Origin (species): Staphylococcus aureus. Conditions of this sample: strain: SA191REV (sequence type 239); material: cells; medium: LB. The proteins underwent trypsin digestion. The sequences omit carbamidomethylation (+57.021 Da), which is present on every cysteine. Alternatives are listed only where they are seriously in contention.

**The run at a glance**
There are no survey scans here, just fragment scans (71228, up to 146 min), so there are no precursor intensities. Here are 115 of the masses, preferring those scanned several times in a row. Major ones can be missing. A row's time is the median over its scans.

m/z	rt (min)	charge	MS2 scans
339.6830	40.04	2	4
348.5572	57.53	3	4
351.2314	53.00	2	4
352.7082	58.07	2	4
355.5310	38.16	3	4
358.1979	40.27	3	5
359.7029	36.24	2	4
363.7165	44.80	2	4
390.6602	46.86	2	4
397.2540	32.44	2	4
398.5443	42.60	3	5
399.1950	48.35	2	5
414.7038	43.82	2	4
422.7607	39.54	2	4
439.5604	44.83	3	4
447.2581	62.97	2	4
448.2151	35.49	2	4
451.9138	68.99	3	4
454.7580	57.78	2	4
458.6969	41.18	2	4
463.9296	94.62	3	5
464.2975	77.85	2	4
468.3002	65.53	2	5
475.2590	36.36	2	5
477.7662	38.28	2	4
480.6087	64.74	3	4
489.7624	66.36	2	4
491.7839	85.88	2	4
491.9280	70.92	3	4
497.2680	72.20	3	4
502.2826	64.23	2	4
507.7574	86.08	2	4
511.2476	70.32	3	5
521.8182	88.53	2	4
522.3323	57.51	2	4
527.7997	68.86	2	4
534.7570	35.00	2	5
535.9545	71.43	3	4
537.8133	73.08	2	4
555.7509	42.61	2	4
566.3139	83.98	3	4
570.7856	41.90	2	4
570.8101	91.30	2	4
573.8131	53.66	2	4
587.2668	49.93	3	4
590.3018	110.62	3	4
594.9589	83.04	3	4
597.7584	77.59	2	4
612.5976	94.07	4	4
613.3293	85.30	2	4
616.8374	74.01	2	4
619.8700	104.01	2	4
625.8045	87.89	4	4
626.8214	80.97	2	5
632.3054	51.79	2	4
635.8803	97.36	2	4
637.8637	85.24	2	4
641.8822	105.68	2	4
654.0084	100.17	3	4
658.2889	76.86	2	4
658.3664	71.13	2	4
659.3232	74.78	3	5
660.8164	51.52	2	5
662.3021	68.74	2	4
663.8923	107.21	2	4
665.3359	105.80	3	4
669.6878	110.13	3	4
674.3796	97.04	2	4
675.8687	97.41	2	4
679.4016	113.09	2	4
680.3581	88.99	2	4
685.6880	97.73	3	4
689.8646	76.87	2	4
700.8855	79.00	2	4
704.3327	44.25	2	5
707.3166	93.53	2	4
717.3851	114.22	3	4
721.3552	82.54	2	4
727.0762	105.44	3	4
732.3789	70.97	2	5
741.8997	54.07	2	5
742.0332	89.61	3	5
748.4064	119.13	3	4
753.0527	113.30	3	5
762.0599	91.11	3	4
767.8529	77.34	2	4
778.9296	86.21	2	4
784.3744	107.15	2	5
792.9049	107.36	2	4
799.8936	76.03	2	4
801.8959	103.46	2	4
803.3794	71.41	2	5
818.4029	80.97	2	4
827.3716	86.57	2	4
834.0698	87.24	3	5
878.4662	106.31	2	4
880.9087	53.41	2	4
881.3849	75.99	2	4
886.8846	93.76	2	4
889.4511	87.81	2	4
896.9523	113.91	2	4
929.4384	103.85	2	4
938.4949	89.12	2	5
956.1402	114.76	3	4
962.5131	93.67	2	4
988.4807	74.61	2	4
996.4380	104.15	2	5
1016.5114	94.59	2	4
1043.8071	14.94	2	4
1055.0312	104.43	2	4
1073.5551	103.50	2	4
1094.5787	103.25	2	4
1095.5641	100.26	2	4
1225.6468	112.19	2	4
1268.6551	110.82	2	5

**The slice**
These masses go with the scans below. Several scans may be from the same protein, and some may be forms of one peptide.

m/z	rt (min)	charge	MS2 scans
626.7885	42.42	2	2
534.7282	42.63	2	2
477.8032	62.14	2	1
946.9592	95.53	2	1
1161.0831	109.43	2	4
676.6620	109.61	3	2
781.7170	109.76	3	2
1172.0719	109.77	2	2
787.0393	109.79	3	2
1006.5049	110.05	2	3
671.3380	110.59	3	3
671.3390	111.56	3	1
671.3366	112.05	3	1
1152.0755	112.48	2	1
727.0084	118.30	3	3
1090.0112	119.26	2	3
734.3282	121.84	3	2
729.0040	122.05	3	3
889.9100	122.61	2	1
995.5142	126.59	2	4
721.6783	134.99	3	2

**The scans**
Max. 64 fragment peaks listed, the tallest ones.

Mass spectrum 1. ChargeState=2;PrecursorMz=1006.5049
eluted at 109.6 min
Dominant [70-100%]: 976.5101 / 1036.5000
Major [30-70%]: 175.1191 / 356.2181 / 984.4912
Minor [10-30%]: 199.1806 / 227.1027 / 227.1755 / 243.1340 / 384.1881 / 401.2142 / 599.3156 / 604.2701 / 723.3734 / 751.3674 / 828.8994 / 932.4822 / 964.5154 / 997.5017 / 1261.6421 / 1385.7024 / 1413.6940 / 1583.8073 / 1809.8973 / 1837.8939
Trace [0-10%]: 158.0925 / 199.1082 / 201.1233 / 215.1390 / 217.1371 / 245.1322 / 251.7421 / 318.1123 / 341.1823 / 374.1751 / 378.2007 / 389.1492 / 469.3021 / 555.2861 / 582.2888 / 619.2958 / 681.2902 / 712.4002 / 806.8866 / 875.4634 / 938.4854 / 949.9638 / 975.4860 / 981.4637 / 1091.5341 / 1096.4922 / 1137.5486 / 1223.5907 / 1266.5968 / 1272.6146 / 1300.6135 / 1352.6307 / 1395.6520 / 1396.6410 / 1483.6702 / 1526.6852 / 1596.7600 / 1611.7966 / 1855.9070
Peptide call: ILELMEAVDTYIPTPER, carrying a sodium ion in place of a proton (+21.982 Da) at an undetermined site
Certainty: 90%
Protein: Elongation factor Tu (tuf, P64028)
Identified fragments: y1-NH3 (158.09), y1 (175.12), internal PT (199.11), a2 (199.18), internal LE-CO (215.14), internal LM-CO (217.14), internal PE (227.10), b2 (227.18), internal LE (243.13), internal LM (245.13), b3 (356.22), internal ELM (374.18), internal TYI (378.20), y3-NH3 (384.19), y3 (401.21), b4 (469.30), y5-NH3 (582.29), y5 (599.32), y6 (712.40), a6 (723.37), b6 (751.37), y14++ (828.90), y7 (875.46), y16++ (949.96), y8 (976.51), precursor-H2O++ (997.50), b9 (1036.50), y9 (1091.53), b10 (1137.55), y11 (1261.64), a11 (1272.61), b11 (1300.61), a12 (1385.70), y12-NH3 (1395.65), b12 (1413.69), y13-NH3 (1526.69), a14 (1583.81), b14 (1611.80), a16 (1809.90), b16 (1837.89)

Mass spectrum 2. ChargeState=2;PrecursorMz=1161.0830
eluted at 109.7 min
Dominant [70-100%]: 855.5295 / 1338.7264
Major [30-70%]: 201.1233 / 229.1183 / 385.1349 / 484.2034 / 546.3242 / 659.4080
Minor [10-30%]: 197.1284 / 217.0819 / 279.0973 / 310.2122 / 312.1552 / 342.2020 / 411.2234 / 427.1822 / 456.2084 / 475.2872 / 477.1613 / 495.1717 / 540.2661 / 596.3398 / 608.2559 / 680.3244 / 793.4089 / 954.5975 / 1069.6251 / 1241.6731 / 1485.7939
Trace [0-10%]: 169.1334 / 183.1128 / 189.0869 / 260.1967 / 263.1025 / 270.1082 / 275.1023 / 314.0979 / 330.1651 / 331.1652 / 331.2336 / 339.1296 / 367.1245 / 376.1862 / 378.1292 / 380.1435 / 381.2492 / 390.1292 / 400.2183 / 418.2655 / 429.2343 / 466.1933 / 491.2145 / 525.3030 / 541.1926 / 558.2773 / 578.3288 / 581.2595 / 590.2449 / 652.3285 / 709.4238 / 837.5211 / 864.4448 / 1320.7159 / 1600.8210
Peptide call: DLLSEYDFPGDDVPVIAGSALK
Certainty: 99%
Protein: Elongation factor Tu (tuf, P64028)
Identified fragments: internal VP-CO (169.13), internal SE-CO (189.09), internal VP (197.13), a2 (201.12), internal SE (217.08), b2 (229.12), y2 (260.20), internal DF (263.10), internal PGD (270.11), internal YD (279.10), internal PVI (310.21), internal DVP (312.16), internal LSE (330.17), y3 (331.23), b3 (342.20), internal SEY (380.14), internal PVIA (381.25), internal PGDD (385.13), b4-H2O (411.22), y4 (418.27), internal DDVP (427.18), b4 (429.23), y5 (475.29), internal PGDDV (484.20), internal SEYD (495.17), internal PVIAGS (525.30), b5-H2O (540.27), y6 (546.32), b5 (558.28), internal PGDDVP (581.26), y7 (659.41), y9-H2O (837.52), y9 (855.53), y10 (954.60), y11 (1069.63), y13 (1241.67), y14-H2O (1320.72), y14 (1338.73), y15 (1485.79), y16 (1600.82)

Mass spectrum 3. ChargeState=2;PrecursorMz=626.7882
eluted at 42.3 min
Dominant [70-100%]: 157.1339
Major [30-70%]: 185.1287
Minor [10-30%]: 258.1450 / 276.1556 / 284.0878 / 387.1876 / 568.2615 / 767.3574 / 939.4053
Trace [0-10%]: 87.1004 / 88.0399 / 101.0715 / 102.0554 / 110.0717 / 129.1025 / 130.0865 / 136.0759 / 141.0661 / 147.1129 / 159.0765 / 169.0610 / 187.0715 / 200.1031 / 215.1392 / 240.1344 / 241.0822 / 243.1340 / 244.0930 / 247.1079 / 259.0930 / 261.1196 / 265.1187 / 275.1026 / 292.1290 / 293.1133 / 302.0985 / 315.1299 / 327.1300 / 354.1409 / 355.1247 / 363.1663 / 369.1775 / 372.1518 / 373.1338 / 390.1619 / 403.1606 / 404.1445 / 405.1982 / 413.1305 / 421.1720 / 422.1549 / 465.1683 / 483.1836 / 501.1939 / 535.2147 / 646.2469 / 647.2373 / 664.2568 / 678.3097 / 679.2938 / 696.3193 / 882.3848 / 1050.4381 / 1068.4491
Peptide call: ALEGDAQYEEK
Certainty: 99%
Protein: Elongation factor Tu (tuf, P64028)
Identified fragments: D immonium (88.04), Q immonium (101.07), E immonium (102.06), y1-H2O (129.10), y1-NH3 (130.09), Y immonium (136.08), y1 (147.11), a2 (157.13), internal EG-CO (159.08), internal EG-H2O (169.06), b2 (185.13), internal EG (187.07), internal AQ (200.10), internal LE-CO (215.14), internal EE-H2O (241.08), internal LE (243.13), internal GDA (244.09), y2-H2O (258.15), internal EE (259.09), internal YE-CO (265.12), internal YE-H2O (275.10), y2 (276.16), internal EGD-H2O (284.09), internal QY (292.13), internal YE (293.11), internal EGD (302.10), internal DAQ (315.13), internal AQY (363.17), internal GDAQ (372.15), internal EGDA (373.13), y3-H2O (387.19), internal QYE-H2O (403.16), internal YEE-H2O (404.14), y3 (405.20), internal QYE (421.17), internal YEE (422.15), y4 (568.26), y5-H2O (678.31), y5-NH3 (679.29), y5 (696.32), y6 (767.36), y7 (882.38), y8 (939.41), y9-H2O (1050.44), y9 (1068.45)

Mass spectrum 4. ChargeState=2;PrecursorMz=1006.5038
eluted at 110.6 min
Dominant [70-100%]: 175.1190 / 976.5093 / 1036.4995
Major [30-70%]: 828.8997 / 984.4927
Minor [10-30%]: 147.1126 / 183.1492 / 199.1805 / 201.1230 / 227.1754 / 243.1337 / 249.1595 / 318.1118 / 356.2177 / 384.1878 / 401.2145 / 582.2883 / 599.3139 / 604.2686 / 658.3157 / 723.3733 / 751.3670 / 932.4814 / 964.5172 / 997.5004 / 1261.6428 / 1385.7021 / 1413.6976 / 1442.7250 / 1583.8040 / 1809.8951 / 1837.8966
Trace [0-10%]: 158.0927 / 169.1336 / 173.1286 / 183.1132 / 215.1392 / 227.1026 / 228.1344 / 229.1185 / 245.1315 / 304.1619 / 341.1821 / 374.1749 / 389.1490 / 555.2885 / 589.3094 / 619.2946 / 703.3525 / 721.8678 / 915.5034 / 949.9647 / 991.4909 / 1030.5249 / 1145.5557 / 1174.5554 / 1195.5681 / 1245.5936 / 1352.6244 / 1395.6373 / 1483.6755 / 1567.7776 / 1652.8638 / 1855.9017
The same precursor as scan 1. The peaks in common include that scan's b16, y1, y3, y5, y8, y11, y14++ and y16++.
Peptide call: ILELMEAVDTYIPTPER with a sodium ion in place of a proton (+21.982 Da) (unlocalised)
Certainty: 90%
Protein: Elongation factor Tu (tuf, P64028)
Identified fragments: y1-NH3 (158.09), y1 (175.12), a2 (199.18), internal LE-CO (215.14), internal PE (227.10), b2 (227.18), internal LE (243.13), internal LM (245.13), y2 (304.16), b3 (356.22), internal ELM (374.17), y3-NH3 (384.19), y3 (401.21), y5-NH3 (582.29), y5 (599.31), a6 (723.37), b6 (751.37), y14++ (828.90), y16++ (949.96), y8 (976.51), precursor-H2O++ (997.50), b9 (1036.50), y11 (1261.64), a12 (1385.70), y12-NH3 (1395.64), b12 (1413.70), a16 (1809.90), b16 (1837.90)

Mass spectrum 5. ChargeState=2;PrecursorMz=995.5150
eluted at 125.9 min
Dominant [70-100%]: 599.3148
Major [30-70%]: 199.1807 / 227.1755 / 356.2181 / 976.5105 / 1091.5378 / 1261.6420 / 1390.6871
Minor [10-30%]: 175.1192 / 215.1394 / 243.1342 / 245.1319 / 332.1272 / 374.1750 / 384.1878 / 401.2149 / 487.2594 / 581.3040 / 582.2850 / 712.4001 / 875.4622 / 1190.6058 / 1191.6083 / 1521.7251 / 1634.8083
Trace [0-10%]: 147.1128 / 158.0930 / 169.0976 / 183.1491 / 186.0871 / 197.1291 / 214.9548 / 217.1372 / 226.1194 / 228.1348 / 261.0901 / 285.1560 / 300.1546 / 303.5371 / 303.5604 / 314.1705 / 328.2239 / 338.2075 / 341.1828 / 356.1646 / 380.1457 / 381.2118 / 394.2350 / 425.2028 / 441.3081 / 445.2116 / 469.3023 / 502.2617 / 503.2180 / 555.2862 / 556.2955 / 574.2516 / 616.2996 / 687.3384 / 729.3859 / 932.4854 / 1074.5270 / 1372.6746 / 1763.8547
Compared with scan 4, the neutral mass is about 21.98 Da lighter. Shared peaks include scan 4's b2, b3, y1, y3, y5, y8 and y11. Shifted by that mass: scan 4's b6 to 729.39.
Peptide call: ILELMEAVDTYIPTPER
Certainty: 99%
Protein: Elongation factor Tu (tuf, P64028)
Identified fragments: y1-NH3 (158.09), y1 (175.12), a2 (199.18), internal LE-CO (215.14), internal LM-CO (217.14), b2 (227.18), internal LE (243.13), internal LM (245.13), internal ME (261.09), internal EAV (300.15), a3 (328.22), internal MEA (332.13), b3-H2O (338.21), internal ELM-H2O (356.16), b3 (356.22), internal ELM (374.18), internal DTY (380.15), y3-NH3 (384.19), y3 (401.21), internal PTPE (425.20), a4 (441.31), internal LMEA (445.21), b4 (469.30), internal LELM (487.26), y4 (502.26), internal ELME (503.22), y5-H2O (581.30), y5-NH3 (582.29), y5 (599.31), y12-NH3++ (687.34), y6 (712.40), b6 (729.39), y7 (875.46), y8 (976.51), y9 (1091.54), y10 (1190.61), y10 isotope (1191.61), y11 (1261.64), y12-H2O (1372.67), y12 (1390.69), y13 (1521.73), y14 (1634.81), y15 (1763.85)

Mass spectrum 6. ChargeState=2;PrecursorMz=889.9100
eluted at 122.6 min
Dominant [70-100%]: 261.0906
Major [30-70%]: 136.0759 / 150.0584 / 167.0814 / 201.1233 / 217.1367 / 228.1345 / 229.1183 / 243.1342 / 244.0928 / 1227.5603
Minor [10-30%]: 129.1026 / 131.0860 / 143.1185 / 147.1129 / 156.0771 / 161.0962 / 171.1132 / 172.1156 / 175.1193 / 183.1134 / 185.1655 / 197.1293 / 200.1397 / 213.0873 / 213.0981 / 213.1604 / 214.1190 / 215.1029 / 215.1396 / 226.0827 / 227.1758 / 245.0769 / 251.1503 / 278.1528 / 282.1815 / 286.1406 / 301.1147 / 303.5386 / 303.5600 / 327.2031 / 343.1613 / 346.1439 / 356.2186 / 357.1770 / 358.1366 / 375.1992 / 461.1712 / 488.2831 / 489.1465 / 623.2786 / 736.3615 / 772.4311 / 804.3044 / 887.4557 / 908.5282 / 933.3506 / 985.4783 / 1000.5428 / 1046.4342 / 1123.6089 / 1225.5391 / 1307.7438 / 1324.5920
Peptide call: VDMVDDEELLELVEM
Certainty: 80%
Competing matches: anything else (20%)
Protein: Elongation factor Tu (tuf, P64028), if the peptide is right
Identified fragments: y1 (150.06), b2 (215.10), y2-H2O (261.09), b3 (346.14), b7 (804.30), b8 (933.35), b9 (1046.43)

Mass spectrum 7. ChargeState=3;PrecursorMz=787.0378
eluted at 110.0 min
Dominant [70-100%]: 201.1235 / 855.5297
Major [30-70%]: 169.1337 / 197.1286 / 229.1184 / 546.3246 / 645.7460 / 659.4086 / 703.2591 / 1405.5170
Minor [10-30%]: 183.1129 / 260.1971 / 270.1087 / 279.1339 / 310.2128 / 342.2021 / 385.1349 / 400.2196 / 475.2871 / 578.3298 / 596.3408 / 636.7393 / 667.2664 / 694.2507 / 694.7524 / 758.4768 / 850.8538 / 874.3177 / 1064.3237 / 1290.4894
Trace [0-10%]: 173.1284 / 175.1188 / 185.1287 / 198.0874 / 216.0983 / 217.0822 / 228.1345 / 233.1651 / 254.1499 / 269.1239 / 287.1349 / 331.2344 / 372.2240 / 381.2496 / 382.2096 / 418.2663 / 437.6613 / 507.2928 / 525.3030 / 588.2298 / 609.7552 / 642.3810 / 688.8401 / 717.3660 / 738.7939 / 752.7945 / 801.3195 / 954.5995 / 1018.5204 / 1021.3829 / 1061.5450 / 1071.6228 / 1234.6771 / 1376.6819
Relative to scan 2, the neutral mass is about 37.94 Da heavier. Recurring here: scan 2's y2, y3, y4, y5, y6, y7, y9 and y10.
Peptide call: DLLSEYDFPGDDVPVIAGSALK and a calcium ion in place of two protons (+37.947 Da), position not fixed by the fragments
Certainty: 90%
Protein: Elongation factor Tu (tuf, P64028)
Identified fragments: internal VP-CO (169.13), internal IA (185.13), internal VP (197.13), internal AGS-H2O (198.09), a2 (201.12), internal AGS (216.10), b2 (229.12), y2 (260.20), internal PGD (270.11), internal AGSA (287.13), internal PVI (310.21), y3 (331.23), b3 (342.20), internal PVIA (381.25), internal PGDD (385.13), y4 (418.27), y5 (475.29), internal PVIAGS (525.30), y6 (546.32), y7-NH3 (642.38), y7 (659.41), y8 (758.48), y9 (855.53), b7 (874.32), y10 (954.60), b8 (1021.38), b11 (1290.49), b12 (1405.52)

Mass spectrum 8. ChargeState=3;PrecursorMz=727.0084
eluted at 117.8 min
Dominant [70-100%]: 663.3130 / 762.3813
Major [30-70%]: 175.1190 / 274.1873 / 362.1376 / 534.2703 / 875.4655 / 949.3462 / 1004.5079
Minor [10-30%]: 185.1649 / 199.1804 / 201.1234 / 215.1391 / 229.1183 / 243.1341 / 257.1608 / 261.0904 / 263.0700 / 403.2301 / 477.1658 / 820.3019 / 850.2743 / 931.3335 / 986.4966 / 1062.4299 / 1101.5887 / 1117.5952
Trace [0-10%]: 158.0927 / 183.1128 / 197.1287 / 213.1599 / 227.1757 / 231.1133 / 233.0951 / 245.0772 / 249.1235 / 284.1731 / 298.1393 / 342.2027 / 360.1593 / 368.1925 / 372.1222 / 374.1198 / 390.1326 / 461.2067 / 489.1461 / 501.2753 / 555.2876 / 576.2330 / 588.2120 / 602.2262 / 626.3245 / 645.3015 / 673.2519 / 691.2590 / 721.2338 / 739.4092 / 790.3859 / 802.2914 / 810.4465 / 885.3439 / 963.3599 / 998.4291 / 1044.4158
Peptide call: VDM[Oxidation]VDDEELLELVEMEVR
Certainty: 99%
Protein: Elongation factor Tu (tuf, P64028)
Identified fragments: y1-NH3 (158.09), y1 (175.12), internal LV-CO (185.16), internal LL-CO (199.18), internal VE-CO (201.12), internal LV (213.16), internal EL-CO (215.14), internal LL (227.18), internal VE (229.12), internal EM-CO (233.10), internal EL (243.13), internal DE (245.08), y2-NH3 (257.16), internal EM (261.09), internal DM[Oxidation] (263.07), y2 (274.19), b3-CH4SO (298.14), internal ELV (342.20), internal VEM (360.16), b3 (362.14), internal EME-H2O (372.12), internal DEE (374.12), internal EME (390.13), y3 (403.23), b4 (461.21), internal DM[Oxidation]VD (477.17), internal DDEE (489.15), y4 (534.27), b5 (576.23), y5-H2O (645.30), y5 (663.31), b6-H2O (673.25), b6 (691.26), y6 (762.38), b7-H2O (802.29), b7 (820.30), y7 (875.47), b8-CH4SO (885.34), b8-H2O (931.33), b8 (949.35), y8-H2O (986.50), b9-CH4SO (998.43), y8 (1004.51), b9-H2O (1044.42), b9 (1062.43), y9 (1117.60)

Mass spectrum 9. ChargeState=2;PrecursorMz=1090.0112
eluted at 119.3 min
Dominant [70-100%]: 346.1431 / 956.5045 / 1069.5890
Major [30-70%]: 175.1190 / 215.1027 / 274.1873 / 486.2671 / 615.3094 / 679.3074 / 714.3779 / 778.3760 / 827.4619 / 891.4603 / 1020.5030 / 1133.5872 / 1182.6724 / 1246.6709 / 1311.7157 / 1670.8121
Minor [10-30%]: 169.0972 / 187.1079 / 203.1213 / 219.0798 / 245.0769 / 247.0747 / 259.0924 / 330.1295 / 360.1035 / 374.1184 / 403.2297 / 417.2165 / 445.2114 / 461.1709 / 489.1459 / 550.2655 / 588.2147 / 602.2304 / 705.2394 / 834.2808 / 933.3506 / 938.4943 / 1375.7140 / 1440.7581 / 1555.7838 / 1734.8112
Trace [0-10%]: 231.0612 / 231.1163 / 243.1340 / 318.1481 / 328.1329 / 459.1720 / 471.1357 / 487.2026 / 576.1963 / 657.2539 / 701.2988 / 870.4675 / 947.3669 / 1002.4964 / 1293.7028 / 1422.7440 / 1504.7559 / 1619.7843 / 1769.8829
Same neutral mass as scan 8, in a different charge state. A modification may sit on another residue here, which would move the fragments between the two sites. Shared peaks include that scan's y1, y2 and y3.
Peptide call: VDMVDDEELLELVEM[Oxidation]EVR
Certainty: 99%
Protein: Elongation factor Tu (tuf, P64028)
Identified fragments: y1 (175.12), a2 (187.11), internal MV-CO (203.12), b2 (215.10), internal DM-CO (219.08), internal DD (231.06), internal MV (231.12), internal EL (243.13), internal DE (245.08), internal DM (247.07), internal EE (259.09), y2 (274.19), a3 (318.15), b3-H2O (328.13), internal VDD (330.13), b3 (346.14), internal DDE (360.10), internal DEE (374.12), y3 (403.23), a4 (417.22), b4 (445.21), internal VDDE (459.17), internal DMVD (461.17), y4-CH4SO (486.27), internal DEEL (487.20), internal DDEE (489.15), y4 (550.27), y5-CH4SO (615.31), b6-H2O (657.25), y5 (679.31), y6-CH4SO (714.38), y6 (778.38), y7-CH4SO (827.46), y7 (891.46), b8 (933.35), y8-CH4SO (956.50), y8-H2O (1002.50), y8 (1020.50), y9-CH4SO (1069.59), y9 (1133.59), y10-CH4SO (1182.67), y10 (1246.67), y11-CH4SO (1311.72), y11 (1375.71), y12-CH4SO (1440.76), y12 (1504.76), y13-CH4SO (1555.78), y13 (1619.78), y14-CH4SO (1670.81), y14 (1734.81), y15-CH4SO (1769.88)

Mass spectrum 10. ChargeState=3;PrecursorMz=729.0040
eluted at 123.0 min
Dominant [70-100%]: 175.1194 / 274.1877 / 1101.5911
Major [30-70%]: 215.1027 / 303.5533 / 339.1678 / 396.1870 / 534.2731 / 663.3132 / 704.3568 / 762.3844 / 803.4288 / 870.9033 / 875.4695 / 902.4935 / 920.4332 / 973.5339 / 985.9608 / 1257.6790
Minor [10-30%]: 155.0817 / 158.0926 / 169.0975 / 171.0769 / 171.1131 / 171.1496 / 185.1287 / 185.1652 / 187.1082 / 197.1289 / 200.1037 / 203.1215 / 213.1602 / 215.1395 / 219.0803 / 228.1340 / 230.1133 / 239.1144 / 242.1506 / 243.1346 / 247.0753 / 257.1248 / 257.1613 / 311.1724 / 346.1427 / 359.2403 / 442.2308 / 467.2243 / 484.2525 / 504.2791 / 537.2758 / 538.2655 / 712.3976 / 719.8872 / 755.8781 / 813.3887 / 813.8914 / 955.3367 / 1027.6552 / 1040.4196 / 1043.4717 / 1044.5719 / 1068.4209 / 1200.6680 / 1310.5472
Against scan 9, this peptide measures about 5.98 Da heavier. The peaks in common include that scan's b2, b3, y1 and y2.
Peptide call: VDMVDDEELLELVEMEVR and a sodium ion in place of a proton (+21.982 Da), position not fixed by the fragments
Certainty: 90%
Protein: Elongation factor Tu (tuf, P64028)
Identified fragments: y1-NH3 (158.09), y1 (175.12), internal LV-CO (185.17), a2 (187.11), internal LV (213.16), b2 (215.10), internal EL-CO (215.14), internal DM-CO (219.08), internal EL (243.13), internal DM (247.08), y2-NH3 (257.16), y2 (274.19), b3 (346.14), y4 (534.27), y5 (663.31), y12++ (755.88), y6 (762.38), y13++ (813.39), y13++ isotope (813.89), y14++ (870.90), y7 (875.47), y15++ (920.43), b8 (955.34), y16++ (985.96), a9 (1040.42), y17++ (1043.47), b9 (1068.42), b11 (1310.55)

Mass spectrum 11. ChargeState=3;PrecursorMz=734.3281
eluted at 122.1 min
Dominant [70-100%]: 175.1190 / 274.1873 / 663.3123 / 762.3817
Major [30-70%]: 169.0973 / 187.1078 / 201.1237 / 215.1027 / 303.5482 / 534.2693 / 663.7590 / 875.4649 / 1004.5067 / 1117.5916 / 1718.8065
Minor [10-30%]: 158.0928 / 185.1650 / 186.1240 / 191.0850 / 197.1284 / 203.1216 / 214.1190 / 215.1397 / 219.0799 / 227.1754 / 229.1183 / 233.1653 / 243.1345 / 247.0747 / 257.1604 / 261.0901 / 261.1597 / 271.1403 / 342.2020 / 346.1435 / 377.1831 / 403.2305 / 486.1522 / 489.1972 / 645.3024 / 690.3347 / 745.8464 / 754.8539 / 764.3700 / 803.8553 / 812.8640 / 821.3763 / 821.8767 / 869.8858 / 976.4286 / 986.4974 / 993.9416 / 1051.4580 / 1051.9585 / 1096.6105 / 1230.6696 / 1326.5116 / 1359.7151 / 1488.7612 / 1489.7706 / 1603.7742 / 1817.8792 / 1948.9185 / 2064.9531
Against scan 10, the neutral mass is about 15.97 Da heavier. The peaks in common include that scan's b2, b3, y1, y2, y4, y5, y6 and y7. Moved by the same mass, divided by the ion's charge: scan 10's b11 to 1326.51, y16++ to 993.94, y17++ to 1051.46.
Peptide call: VDMVDDEELLELVEMEVR with a calcium ion in place of two protons (+37.947 Da) (unlocalised)
Certainty: 90%
Protein: Elongation factor Tu (tuf, P64028)
Identified fragments: y1-NH3 (158.09), y1 (175.12), a2 (187.11), internal VE-CO (201.12), b2 (215.10), internal EL-CO (215.14), internal DM-CO (219.08), internal LL (227.18), internal VE (229.12), internal EL (243.13), internal DM (247.07), y2-NH3 (257.16), internal EM (261.09), y2 (274.19), internal ELV (342.20), b3 (346.14), y3 (403.23), y4 (534.27), y5-H2O (645.30), y5 (663.31), y6 (762.38), y14-H2O++ (869.89), y7 (875.46), y8-H2O (986.50), y16++ (993.94), y8 (1004.51), y17++ (1051.46), y17++ isotope (1051.96), y9 (1117.59), y10 (1230.67), b11 (1326.51), y11 (1359.72), y12 (1488.76), y12 isotope (1489.77), y13 (1603.77)

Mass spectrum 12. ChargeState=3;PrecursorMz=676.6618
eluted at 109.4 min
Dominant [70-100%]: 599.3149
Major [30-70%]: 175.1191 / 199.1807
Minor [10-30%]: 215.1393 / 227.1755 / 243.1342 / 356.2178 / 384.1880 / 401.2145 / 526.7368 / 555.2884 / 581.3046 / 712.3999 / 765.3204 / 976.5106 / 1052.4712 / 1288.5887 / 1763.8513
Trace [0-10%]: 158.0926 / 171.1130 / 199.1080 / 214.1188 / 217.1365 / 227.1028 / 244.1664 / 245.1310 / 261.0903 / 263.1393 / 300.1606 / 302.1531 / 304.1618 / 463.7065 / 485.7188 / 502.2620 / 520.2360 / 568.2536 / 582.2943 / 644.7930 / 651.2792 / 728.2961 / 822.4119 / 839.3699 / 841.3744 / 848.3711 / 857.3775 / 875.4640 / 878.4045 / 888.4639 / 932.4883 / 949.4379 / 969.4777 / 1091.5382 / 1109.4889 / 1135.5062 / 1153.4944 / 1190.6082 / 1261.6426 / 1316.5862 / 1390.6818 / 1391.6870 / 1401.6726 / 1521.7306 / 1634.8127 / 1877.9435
Against scan 5, this peptide measures about 37.95 Da heavier. Recurring here: that scan's y7, y8, y9, y10, y11, y12, y13 and y14.
Peptide call: ILELMEAVDTYIPTPER plus a calcium ion in place of two protons (+37.947 Da), site not determined
Certainty: 90%
Protein: Elongation factor Tu (tuf, P64028)
Identified fragments: y1-NH3 (158.09), internal AV (171.11), y1 (175.12), internal PT (199.11), a2 (199.18), internal LM-CO (217.14), internal PE (227.10), b2 (227.18), internal LM (245.13), internal ME (261.09), y5++ (300.16), y2 (304.16), y3-NH3 (384.19), y3 (401.21), y4 (502.26), y5-H2O (581.30), y5-NH3 (582.29), y5 (599.31), y6 (712.40), y7 (875.46), y16-NH3++ (949.44), y8 (976.51), b9 (1052.47), y9 (1091.54), b10-H2O (1135.51), y10 (1190.61), y11 (1261.64), a11 (1288.59), b11 (1316.59), y12 (1390.68), y12 isotope (1391.69), y13 (1521.73), y14 (1634.81)

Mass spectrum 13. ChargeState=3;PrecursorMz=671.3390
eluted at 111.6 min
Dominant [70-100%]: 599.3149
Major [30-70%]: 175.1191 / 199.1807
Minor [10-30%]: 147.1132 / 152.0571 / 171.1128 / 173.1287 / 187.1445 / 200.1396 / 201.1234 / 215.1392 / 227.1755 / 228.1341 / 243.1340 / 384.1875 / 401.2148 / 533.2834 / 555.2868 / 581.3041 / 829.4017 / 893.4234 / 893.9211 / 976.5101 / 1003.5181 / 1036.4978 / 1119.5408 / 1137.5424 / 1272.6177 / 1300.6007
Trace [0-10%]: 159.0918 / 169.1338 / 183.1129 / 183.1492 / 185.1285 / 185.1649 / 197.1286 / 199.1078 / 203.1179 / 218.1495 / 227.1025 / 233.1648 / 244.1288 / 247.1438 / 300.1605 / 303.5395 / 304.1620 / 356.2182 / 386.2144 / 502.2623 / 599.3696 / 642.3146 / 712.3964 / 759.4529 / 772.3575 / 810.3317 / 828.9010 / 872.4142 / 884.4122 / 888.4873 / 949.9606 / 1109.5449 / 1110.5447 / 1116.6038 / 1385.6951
Same neutral mass as scan 1, at another charge, but 2 min later. A modification may sit on another residue here, which would move the fragments between the two sites. The peaks in common include scan 1's b11, y1, y3, y5, y6, y8, y14++ and y16++.
Peptide call: ILELMEAVDTYIPTPER + a sodium ion in place of a proton (+21.982 Da) (site open)
Certainty: 90%
Protein: Elongation factor Tu (tuf, P64028)
Identified fragments: internal AV (171.11), y1 (175.12), internal PT (199.11), a2 (199.18), internal LE-CO (215.14), internal PE (227.10), b2 (227.18), internal LE (243.13), y5++ (300.16), y2 (304.16), b3 (356.22), y3-NH3 (384.19), y3 (401.21), y4 (502.26), y5-H2O (581.30), y5 (599.31), y11++ (642.31), y6 (712.40), y13++ (772.36), y14++ (828.90), y14++ isotope (829.40), y15-H2O++ (884.41), y15++ (893.42), y15++ isotope (893.92), y16++ (949.96), y8 (976.51), b9 (1036.50), b10-H2O (1119.54), b10 (1137.54), a11 (1272.62), b11 (1300.60)

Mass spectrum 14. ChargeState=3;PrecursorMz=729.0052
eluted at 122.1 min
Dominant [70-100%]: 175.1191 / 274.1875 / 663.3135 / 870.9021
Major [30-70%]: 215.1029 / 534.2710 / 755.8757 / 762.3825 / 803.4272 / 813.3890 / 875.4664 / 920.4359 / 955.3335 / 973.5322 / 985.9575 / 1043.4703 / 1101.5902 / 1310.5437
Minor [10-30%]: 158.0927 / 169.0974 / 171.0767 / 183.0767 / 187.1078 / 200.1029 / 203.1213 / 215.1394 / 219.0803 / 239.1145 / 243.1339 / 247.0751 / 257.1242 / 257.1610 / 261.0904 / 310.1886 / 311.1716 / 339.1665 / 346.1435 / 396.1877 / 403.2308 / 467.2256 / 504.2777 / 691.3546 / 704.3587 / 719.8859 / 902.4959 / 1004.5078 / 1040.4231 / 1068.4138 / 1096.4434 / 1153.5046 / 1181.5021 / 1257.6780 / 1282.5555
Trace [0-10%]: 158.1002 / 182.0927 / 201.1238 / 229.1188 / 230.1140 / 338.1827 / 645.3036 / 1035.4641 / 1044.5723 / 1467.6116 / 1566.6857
The same precursor as scan 10. A modification may sit on another residue here, which would move the fragments between the two sites. The peaks in common include scan 10's y6, y7, y12++, y13++, y14++, y15++, y16++ and y17++.
Peptide call: VDMVDDEELLELVEMEVR + a sodium ion in place of a proton (+21.982 Da) (site open)
Certainty: 90%
Protein: Elongation factor Tu (tuf, P64028)
Identified fragments: y1-NH3 (158.09), y1 (175.12), a2 (187.11), internal VE-CO (201.12), b2 (215.10), internal LE-CO (215.14), internal DM-CO (219.08), internal VE (229.12), internal LE (243.13), internal DM (247.08), y2-NH3 (257.16), internal EM (261.09), y2 (274.19), b3 (346.14), y3 (403.23), y4 (534.27), y5-H2O (645.30), y5 (663.31), y11++ (691.35), y12++ (755.88), y6 (762.38), y13++ (813.39), y14++ (870.90), y7 (875.47), y15++ (920.44), b8 (955.33), y16++ (985.96), y8 (1004.51), a9 (1040.42), y17++ (1043.47), b9 (1068.41), a10 (1153.50), b10 (1181.50), a11 (1282.56), b11 (1310.54)

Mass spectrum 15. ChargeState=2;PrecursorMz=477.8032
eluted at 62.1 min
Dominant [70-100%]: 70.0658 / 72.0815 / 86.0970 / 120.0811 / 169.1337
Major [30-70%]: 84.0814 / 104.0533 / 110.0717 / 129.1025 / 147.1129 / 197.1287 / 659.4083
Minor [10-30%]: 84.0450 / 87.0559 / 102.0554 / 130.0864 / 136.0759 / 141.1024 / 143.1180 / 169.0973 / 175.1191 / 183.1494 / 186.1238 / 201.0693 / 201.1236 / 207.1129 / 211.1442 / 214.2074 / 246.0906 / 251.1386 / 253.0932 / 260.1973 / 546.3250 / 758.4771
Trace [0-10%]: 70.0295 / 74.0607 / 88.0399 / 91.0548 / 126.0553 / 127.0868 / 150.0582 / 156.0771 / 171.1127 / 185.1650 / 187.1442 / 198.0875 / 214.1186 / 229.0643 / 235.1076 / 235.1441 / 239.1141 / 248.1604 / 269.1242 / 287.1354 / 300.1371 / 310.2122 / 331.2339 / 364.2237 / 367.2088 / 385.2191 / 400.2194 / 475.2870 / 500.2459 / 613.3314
Compared with scan 2, the neutral mass is about 1366.56 Da lighter. The peaks in common include scan 2's y2, y3, y5, y6 and y7.
Peptide call: VPVIAGSALK
Certainty: 99%
Protein: Elongation factor Tu (tuf, P64028)
Identified fragments: P immonium (70.07), V immonium (72.08), K-NH3 immonium (84.08), L/I immonium (86.10), y1-H2O (129.10), y1-NH3 (130.09), y1 (147.11), a2 (169.13), b2 (197.13), y2 (260.20), internal AGSA (287.14), internal PVI (310.21), y3 (331.23), y5 (475.29), y6 (546.33), y7 (659.41), y8 (758.48)

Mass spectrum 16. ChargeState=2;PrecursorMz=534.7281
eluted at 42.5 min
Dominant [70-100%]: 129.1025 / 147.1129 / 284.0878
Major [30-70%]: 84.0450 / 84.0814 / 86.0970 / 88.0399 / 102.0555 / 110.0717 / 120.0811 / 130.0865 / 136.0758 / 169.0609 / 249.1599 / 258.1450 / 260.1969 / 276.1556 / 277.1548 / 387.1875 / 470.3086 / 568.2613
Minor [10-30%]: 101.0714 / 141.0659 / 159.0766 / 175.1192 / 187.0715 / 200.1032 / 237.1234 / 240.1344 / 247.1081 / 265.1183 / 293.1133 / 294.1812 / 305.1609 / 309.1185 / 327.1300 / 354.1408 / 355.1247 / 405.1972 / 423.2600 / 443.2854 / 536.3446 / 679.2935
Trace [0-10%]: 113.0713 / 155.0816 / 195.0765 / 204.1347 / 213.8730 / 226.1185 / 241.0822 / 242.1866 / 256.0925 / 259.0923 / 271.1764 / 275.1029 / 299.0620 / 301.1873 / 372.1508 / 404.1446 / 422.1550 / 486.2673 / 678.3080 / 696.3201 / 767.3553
Relative to scan 3, this peptide measures about 184.12 Da lighter. Recurring here: that scan's y1, y2, y3, y4, y5 and y6.
Peptide call: EGDAQYEEK
Certainty: 99%
Protein: Elongation factor Tu (tuf, P64028)
Identified fragments: E-H2O immonium (84.05), K-NH3 immonium (84.08), D immonium (88.04), Q immonium (101.07), a1 (102.06), y1-H2O (129.10), y1-NH3 (130.09), Y immonium (136.08), y1 (147.11), a2 (159.08), b2-H2O (169.06), b2 (187.07), y2-H2O (258.15), y2 (276.16), b3-H2O (284.09), b4-H2O (355.12), internal GDAQ (372.15), y3-H2O (387.19), internal YEE-H2O (404.14), y3 (405.20), internal YEE (422.16), y4 (568.26), y5-H2O (678.31), y5-NH3 (679.29), y5 (696.32), y6 (767.36)

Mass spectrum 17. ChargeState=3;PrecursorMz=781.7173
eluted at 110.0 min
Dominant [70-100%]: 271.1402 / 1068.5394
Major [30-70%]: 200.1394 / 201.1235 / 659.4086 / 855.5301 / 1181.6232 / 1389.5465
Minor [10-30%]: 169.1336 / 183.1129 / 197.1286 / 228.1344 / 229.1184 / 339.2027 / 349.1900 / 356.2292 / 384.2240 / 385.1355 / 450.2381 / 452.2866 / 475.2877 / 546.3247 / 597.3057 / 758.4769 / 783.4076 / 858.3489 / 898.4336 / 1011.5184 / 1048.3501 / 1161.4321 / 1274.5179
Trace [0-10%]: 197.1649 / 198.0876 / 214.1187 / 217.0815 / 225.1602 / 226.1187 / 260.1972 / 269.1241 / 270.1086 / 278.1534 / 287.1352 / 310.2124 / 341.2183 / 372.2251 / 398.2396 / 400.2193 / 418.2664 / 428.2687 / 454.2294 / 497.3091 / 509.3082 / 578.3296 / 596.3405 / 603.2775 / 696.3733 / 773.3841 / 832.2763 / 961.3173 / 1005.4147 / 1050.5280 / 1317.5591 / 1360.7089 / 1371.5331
Compared with scan 2, the neutral mass is about 21.98 Da heavier. The peaks in common include that scan's b2, y2, y4, y5, y6, y7 and y9.
Peptide call: DLLSEYDFPGDDVPVIAGSALK + a sodium ion in place of a proton (+21.982 Da) (site open)
Certainty: 90%
Protein: Elongation factor Tu (tuf, P64028)
Identified fragments: a2 (201.12), b2 (229.12), y2 (260.20), internal PGD (270.11), internal AGSA (287.14), internal PVI (310.21), internal VIAG (341.22), internal PGDD (385.14), y4 (418.27), y9++ (428.27), y5 (475.29), y6 (546.32), y7 (659.41), y8 (758.48), y9 (855.53), b7 (858.35), b8 (1005.41), b11 (1274.52), b12-H2O (1371.53), b12 (1389.55)

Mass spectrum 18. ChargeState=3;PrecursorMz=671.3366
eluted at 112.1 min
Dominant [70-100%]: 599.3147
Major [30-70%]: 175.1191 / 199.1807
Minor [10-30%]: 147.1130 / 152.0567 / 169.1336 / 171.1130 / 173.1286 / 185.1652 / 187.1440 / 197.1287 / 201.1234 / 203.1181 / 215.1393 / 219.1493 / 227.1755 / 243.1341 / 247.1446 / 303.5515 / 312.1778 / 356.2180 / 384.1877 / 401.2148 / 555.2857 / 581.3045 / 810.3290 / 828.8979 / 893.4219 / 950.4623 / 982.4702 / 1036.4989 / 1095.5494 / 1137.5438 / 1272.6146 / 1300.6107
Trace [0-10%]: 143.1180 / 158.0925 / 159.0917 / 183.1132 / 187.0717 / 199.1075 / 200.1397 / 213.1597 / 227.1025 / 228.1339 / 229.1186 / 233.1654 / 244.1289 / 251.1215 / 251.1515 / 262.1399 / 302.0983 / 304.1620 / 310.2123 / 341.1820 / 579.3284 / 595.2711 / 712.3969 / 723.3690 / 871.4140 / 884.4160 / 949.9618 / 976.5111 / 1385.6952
The same neutral mass as scan 4, in a different charge state. The peaks in common include that scan's b9, y1, y2, y3, y5, y8, y14++ and y16++.
Peptide call: ILELMEAVDTYIPTPER with a sodium ion in place of a proton (+21.982 Da); the site is not settled
Certainty: 90%
Protein: Elongation factor Tu (tuf, P64028)
Identified fragments: internal AV-CO (143.12), y1-NH3 (158.09), internal AV (171.11), y1 (175.12), internal PT (199.11), a2 (199.18), internal LE-CO (215.14), internal PE (227.10), b2 (227.18), internal LE (243.13), y2 (304.16), b3 (356.22), y3-NH3 (384.19), y3 (401.21), y5-H2O (581.30), y5 (599.31), y6 (712.40), y14++ (828.90), y15-H2O++ (884.42), y15++ (893.42), y16++ (949.96), y16++ isotope (950.46), y8 (976.51), b9 (1036.50), b10 (1137.54), a11 (1272.61), b11 (1300.61)

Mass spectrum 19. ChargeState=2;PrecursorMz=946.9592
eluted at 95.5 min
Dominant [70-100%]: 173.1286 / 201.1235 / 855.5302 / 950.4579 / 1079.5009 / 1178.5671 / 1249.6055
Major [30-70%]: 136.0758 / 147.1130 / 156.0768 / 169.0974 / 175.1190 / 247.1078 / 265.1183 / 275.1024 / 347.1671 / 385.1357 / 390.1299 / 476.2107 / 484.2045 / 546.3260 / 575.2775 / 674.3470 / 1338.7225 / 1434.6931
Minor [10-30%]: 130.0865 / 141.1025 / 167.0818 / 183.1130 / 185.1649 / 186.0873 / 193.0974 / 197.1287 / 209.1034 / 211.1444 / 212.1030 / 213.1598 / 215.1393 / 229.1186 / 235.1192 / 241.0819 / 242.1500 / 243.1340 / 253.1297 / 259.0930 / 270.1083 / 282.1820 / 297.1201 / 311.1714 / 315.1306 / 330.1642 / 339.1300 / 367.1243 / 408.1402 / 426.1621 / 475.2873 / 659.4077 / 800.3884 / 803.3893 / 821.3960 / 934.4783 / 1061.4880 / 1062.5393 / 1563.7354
Relative to scan 2, the neutral mass is about 428.25 Da lighter. The peaks in common include scan 2's y5, y6, y7, y9 and y14.
Peptide call: EYDFPGDDVPVIAGSALK
Certainty: 90%
Protein: Elongation factor Tu (tuf, P64028)
Identified fragments: y1-NH3 (130.09), Y immonium (136.08), y1 (147.11), internal IAG (242.15), a2 (265.12), internal PGD (270.11), b2-H2O (275.10), internal PGDD (385.14), b3-H2O (390.13), b3 (408.14), y5 (475.29), internal PGDDV (484.20), y6 (546.33), y7 (659.41), y9 (855.53), y14 (1338.72)

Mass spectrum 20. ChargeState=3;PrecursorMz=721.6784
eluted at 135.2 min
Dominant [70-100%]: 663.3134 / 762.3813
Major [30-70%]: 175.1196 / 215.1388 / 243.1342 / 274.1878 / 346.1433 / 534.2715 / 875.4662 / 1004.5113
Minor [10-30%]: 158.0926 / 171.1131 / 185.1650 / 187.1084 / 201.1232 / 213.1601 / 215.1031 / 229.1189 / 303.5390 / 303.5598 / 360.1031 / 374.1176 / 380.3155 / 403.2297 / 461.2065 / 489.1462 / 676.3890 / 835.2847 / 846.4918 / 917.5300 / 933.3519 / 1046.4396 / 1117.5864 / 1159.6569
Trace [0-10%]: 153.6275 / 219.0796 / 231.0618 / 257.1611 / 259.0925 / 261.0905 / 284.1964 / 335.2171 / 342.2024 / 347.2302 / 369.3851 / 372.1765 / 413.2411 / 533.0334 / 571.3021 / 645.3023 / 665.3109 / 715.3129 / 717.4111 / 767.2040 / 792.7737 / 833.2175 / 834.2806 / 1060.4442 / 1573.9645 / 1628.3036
Relative to scan 8, the neutral mass is about 15.99 Da lighter. The peaks in common include scan 8's y2, y3, y4, y5, y6, y7, y8 and y9. Shifted by that mass: scan 8's b3 to 346.14, b8 to 933.35, b9 to 1046.44.
Peptide call: VDMVDDEELLELVEMEVR
Certainty: 99%
Protein: Elongation factor Tu (tuf, P64028)
Identified fragments: y1-NH3 (158.09), y1 (175.12), internal LV-CO (185.17), a2 (187.11), internal VE-CO (201.12), internal LV (213.16), b2 (215.10), internal EL-CO (215.14), internal VE (229.12), internal DD (231.06), internal EL (243.13), y2-NH3 (257.16), internal EE (259.09), internal EM (261.09), y2 (274.19), internal ELV (342.20), b3 (346.14), internal DDE (360.10), internal EEL (372.18), internal DEE (374.12), y3 (403.23), internal DDEE (489.15), y4 (534.27), y5-H2O (645.30), y5 (663.31), y6 (762.38), y7 (875.47), b8 (933.35), y8 (1004.51), b9 (1046.44), y9 (1117.59)

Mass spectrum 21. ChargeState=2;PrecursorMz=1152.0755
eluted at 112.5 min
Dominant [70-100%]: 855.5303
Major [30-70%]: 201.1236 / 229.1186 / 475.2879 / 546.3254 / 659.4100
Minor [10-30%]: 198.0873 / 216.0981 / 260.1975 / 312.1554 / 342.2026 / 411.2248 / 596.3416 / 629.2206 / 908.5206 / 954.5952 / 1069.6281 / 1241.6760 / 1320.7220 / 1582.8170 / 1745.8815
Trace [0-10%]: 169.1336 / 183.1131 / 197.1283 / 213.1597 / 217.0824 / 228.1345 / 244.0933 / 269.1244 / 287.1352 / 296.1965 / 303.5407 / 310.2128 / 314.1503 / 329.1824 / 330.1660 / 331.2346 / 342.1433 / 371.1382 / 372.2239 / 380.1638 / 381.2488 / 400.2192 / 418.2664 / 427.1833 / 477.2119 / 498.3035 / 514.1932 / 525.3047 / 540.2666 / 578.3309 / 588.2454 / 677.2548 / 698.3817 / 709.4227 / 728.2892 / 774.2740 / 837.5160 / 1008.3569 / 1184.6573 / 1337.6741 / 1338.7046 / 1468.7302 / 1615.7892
Relative to scan 2, this peptide measures about 18.02 Da lighter. The peaks in common include that scan's y4, y5, y6, y7, y9, y10, y11 and y13. Moved by the same mass: scan 2's y16 to 1582.82.
Peptide call: DLLSEYD[Dehydrated]FPGDDVPVIAGSALK
Certainty: 80%
Competing matches: anything else (20%)
Protein: Elongation factor Tu (tuf, P64028), if the peptide is right
Identified fragments: internal VP-CO (169.13), internal VP (197.13), internal AGS-H2O (198.09), a2 (201.12), internal VI (213.16), internal AGS (216.10), internal SE (217.08), b2 (229.12), y2 (260.20), internal AGSA (287.14), internal VPV (296.20), internal PVI (310.21), internal DVP (312.16), internal IAGS (329.18), internal LSE (330.17), y3 (331.23), internal D[Dehydrated]FP (342.14), b3 (342.20), internal PVIA (381.25), b4-H2O (411.22), y4 (418.27), internal DDVP (427.18), y5 (475.29), internal PVIAGS (525.30), b5-H2O (540.27), y6 (546.33), y7 (659.41), y9-H2O (837.52), y9 (855.53), y10 (954.60), y11 (1069.63), y12 (1184.66), y13 (1241.68), y14-H2O (1320.72), y16 (1582.82), y17 (1745.88)

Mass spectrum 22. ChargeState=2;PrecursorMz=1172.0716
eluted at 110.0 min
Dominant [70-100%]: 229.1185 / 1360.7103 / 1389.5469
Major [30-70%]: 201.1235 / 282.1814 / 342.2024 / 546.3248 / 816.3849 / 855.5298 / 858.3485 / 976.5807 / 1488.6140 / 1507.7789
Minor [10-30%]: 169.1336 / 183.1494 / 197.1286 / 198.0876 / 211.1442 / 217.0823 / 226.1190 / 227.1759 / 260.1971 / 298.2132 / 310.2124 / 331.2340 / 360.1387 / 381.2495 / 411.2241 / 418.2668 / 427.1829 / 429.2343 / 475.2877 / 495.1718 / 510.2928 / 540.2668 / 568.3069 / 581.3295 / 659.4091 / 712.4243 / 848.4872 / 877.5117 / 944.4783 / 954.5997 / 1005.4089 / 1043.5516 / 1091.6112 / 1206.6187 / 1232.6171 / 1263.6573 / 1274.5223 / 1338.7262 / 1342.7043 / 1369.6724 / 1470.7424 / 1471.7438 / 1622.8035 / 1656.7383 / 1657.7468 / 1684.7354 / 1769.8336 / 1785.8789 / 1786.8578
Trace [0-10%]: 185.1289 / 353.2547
The same neutral mass as scan 17, in a different charge state and at about the same time. A modification may sit on another residue here, which would move the fragments between the two sites. Recurring here: that scan's b11, b12, y2, y4, y5, y6, y7 and y9.
Peptide call: DLLSEYDFPGDDVPVIAGSALK with a sodium ion in place of a proton (+21.982 Da) (unlocalised)
Certainty: 90%
Protein: Elongation factor Tu (tuf, P64028)
Identified fragments: internal VP-CO (169.13), internal IA (185.13), internal VP (197.13), a2 (201.12), internal SE (217.08), internal LL (227.18), b2 (229.12), y2 (260.20), internal PVI (310.21), y3 (331.23), b3 (342.20), internal PVIA (381.25), b4-H2O (411.22), y4 (418.27), b4 (429.23), y5 (475.29), internal SEYD (495.17), b5-H2O (540.27), y6 (546.32), y7 (659.41), y9 (855.53), y10 (954.60), y13 (1263.66), b11 (1274.52), y14-H2O (1342.70), y14 (1360.71), b12 (1389.55), b13 (1488.61), y15 (1507.78), y16 (1622.80), a15 (1656.74), a15 isotope (1657.75), b15 (1684.74), y17 (1785.88)

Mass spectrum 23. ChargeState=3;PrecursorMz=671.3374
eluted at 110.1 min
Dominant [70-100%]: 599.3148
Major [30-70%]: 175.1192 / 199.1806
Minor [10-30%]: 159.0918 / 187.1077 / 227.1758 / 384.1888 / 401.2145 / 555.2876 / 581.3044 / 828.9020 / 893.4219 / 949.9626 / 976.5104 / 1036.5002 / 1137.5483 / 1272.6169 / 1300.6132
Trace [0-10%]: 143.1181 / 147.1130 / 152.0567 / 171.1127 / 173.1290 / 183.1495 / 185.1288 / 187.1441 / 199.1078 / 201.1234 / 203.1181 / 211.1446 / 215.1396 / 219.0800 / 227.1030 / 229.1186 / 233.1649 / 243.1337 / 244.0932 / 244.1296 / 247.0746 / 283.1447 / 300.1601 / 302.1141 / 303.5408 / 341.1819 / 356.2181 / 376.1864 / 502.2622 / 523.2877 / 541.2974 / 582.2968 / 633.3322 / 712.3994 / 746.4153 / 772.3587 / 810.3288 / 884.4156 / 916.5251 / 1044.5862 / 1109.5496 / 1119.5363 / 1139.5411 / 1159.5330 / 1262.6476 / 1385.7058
The same precursor as scan 18, but 2 min earlier. The peaks in common include scan 18's y1, y3, y5, y6, y8, y14++, y15++ and y16++.
Peptide call: ILELMEAVDTYIPTPER with a sodium ion in place of a proton (+21.982 Da); the site is not settled
Certainty: 90%
Protein: Elongation factor Tu (tuf, P64028)
Identified fragments: internal AV-CO (143.12), internal AV (171.11), y1 (175.12), internal IP-CO (183.15), internal PT (199.11), a2 (199.18), internal IP (211.14), internal LE-CO (215.14), internal PE (227.10), b2 (227.18), internal LE (243.13), y5++ (300.16), b3 (356.22), y3-NH3 (384.19), y3 (401.21), y4 (502.26), y5-H2O (581.30), y5 (599.31), y6 (712.40), y13++ (772.36), y14++ (828.90), y15-H2O++ (884.42), y15++ (893.42), y16++ (949.96), y8 (976.51), b9 (1036.50), a10 (1109.55), b10-H2O (1119.54), b10 (1137.55), a11 (1272.62), b11 (1300.61)

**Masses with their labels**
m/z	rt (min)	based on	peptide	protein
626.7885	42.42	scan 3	ALEGDAQYEEK	tuf
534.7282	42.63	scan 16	EGDAQYEEK	tuf
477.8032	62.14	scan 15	VPVIAGSALK	tuf
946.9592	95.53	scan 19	EYDFPGDDVPVIAGSALK	tuf
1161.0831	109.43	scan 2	DLLSEYDFPGDDVPVIAGSALK	tuf
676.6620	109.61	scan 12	ILELMEAVDTYIPTPER with a calcium ion in place of two protons (+37.947 Da); the site is not settled	tuf
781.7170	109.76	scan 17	DLLSEYDFPGDDVPVIAGSALK, carrying a sodium ion in place of a proton (+21.982 Da) at an undetermined site	tuf
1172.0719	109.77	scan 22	DLLSEYDFPGDDVPVIAGSALK with a sodium ion in place of a proton (+21.982 Da) (unlocalised)	tuf
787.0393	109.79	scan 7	DLLSEYDFPGDDVPVIAGSALK plus a calcium ion in place of two protons (+37.947 Da), site not determined	tuf
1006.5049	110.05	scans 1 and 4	ILELMEAVDTYIPTPER + a sodium ion in place of a proton (+21.982 Da) (site open)	tuf
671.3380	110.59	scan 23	ILELMEAVDTYIPTPER, carrying a sodium ion in place of a proton (+21.982 Da) at an undetermined site	tuf
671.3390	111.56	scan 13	ILELMEAVDTYIPTPER plus a sodium ion in place of a proton (+21.982 Da), site not determined	tuf
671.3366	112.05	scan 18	ILELMEAVDTYIPTPER plus a sodium ion in place of a proton (+21.982 Da), site not determined	tuf
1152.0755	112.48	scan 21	DLLSEYD[Dehydrated]FPGDDVPVIAGSALK (uncertain)	tuf, if the peptide is right
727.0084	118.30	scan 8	VDM[Oxidation]VDDEELLELVEMEVR	tuf
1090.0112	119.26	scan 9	VDMVDDEELLELVEM[Oxidation]EVR	tuf
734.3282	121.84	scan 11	VDMVDDEELLELVEMEVR plus a calcium ion in place of two protons (+37.947 Da), site not determined	tuf
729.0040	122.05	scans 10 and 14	VDMVDDEELLELVEMEVR plus a sodium ion in place of a proton (+21.982 Da), site not determined	tuf
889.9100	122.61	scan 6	VDMVDDEELLELVEM (uncertain)	tuf, if the peptide is right
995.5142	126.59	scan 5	ILELMEAVDTYIPTPER	tuf
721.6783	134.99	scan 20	VDMVDDEELLELVEMEVR	tuf

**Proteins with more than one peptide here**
- Scans 1, 2, 3, 4, 5, 7, 8, 9, 10, 11, 12, 13, 14, 15, 16, 17, 18, 19, 20, 22 and 23: 7 peptides of Elongation factor Tu (tuf, P64028). These scans cover residues 138-205 of its 394 residues. Scans 6 and 21 may belong here too.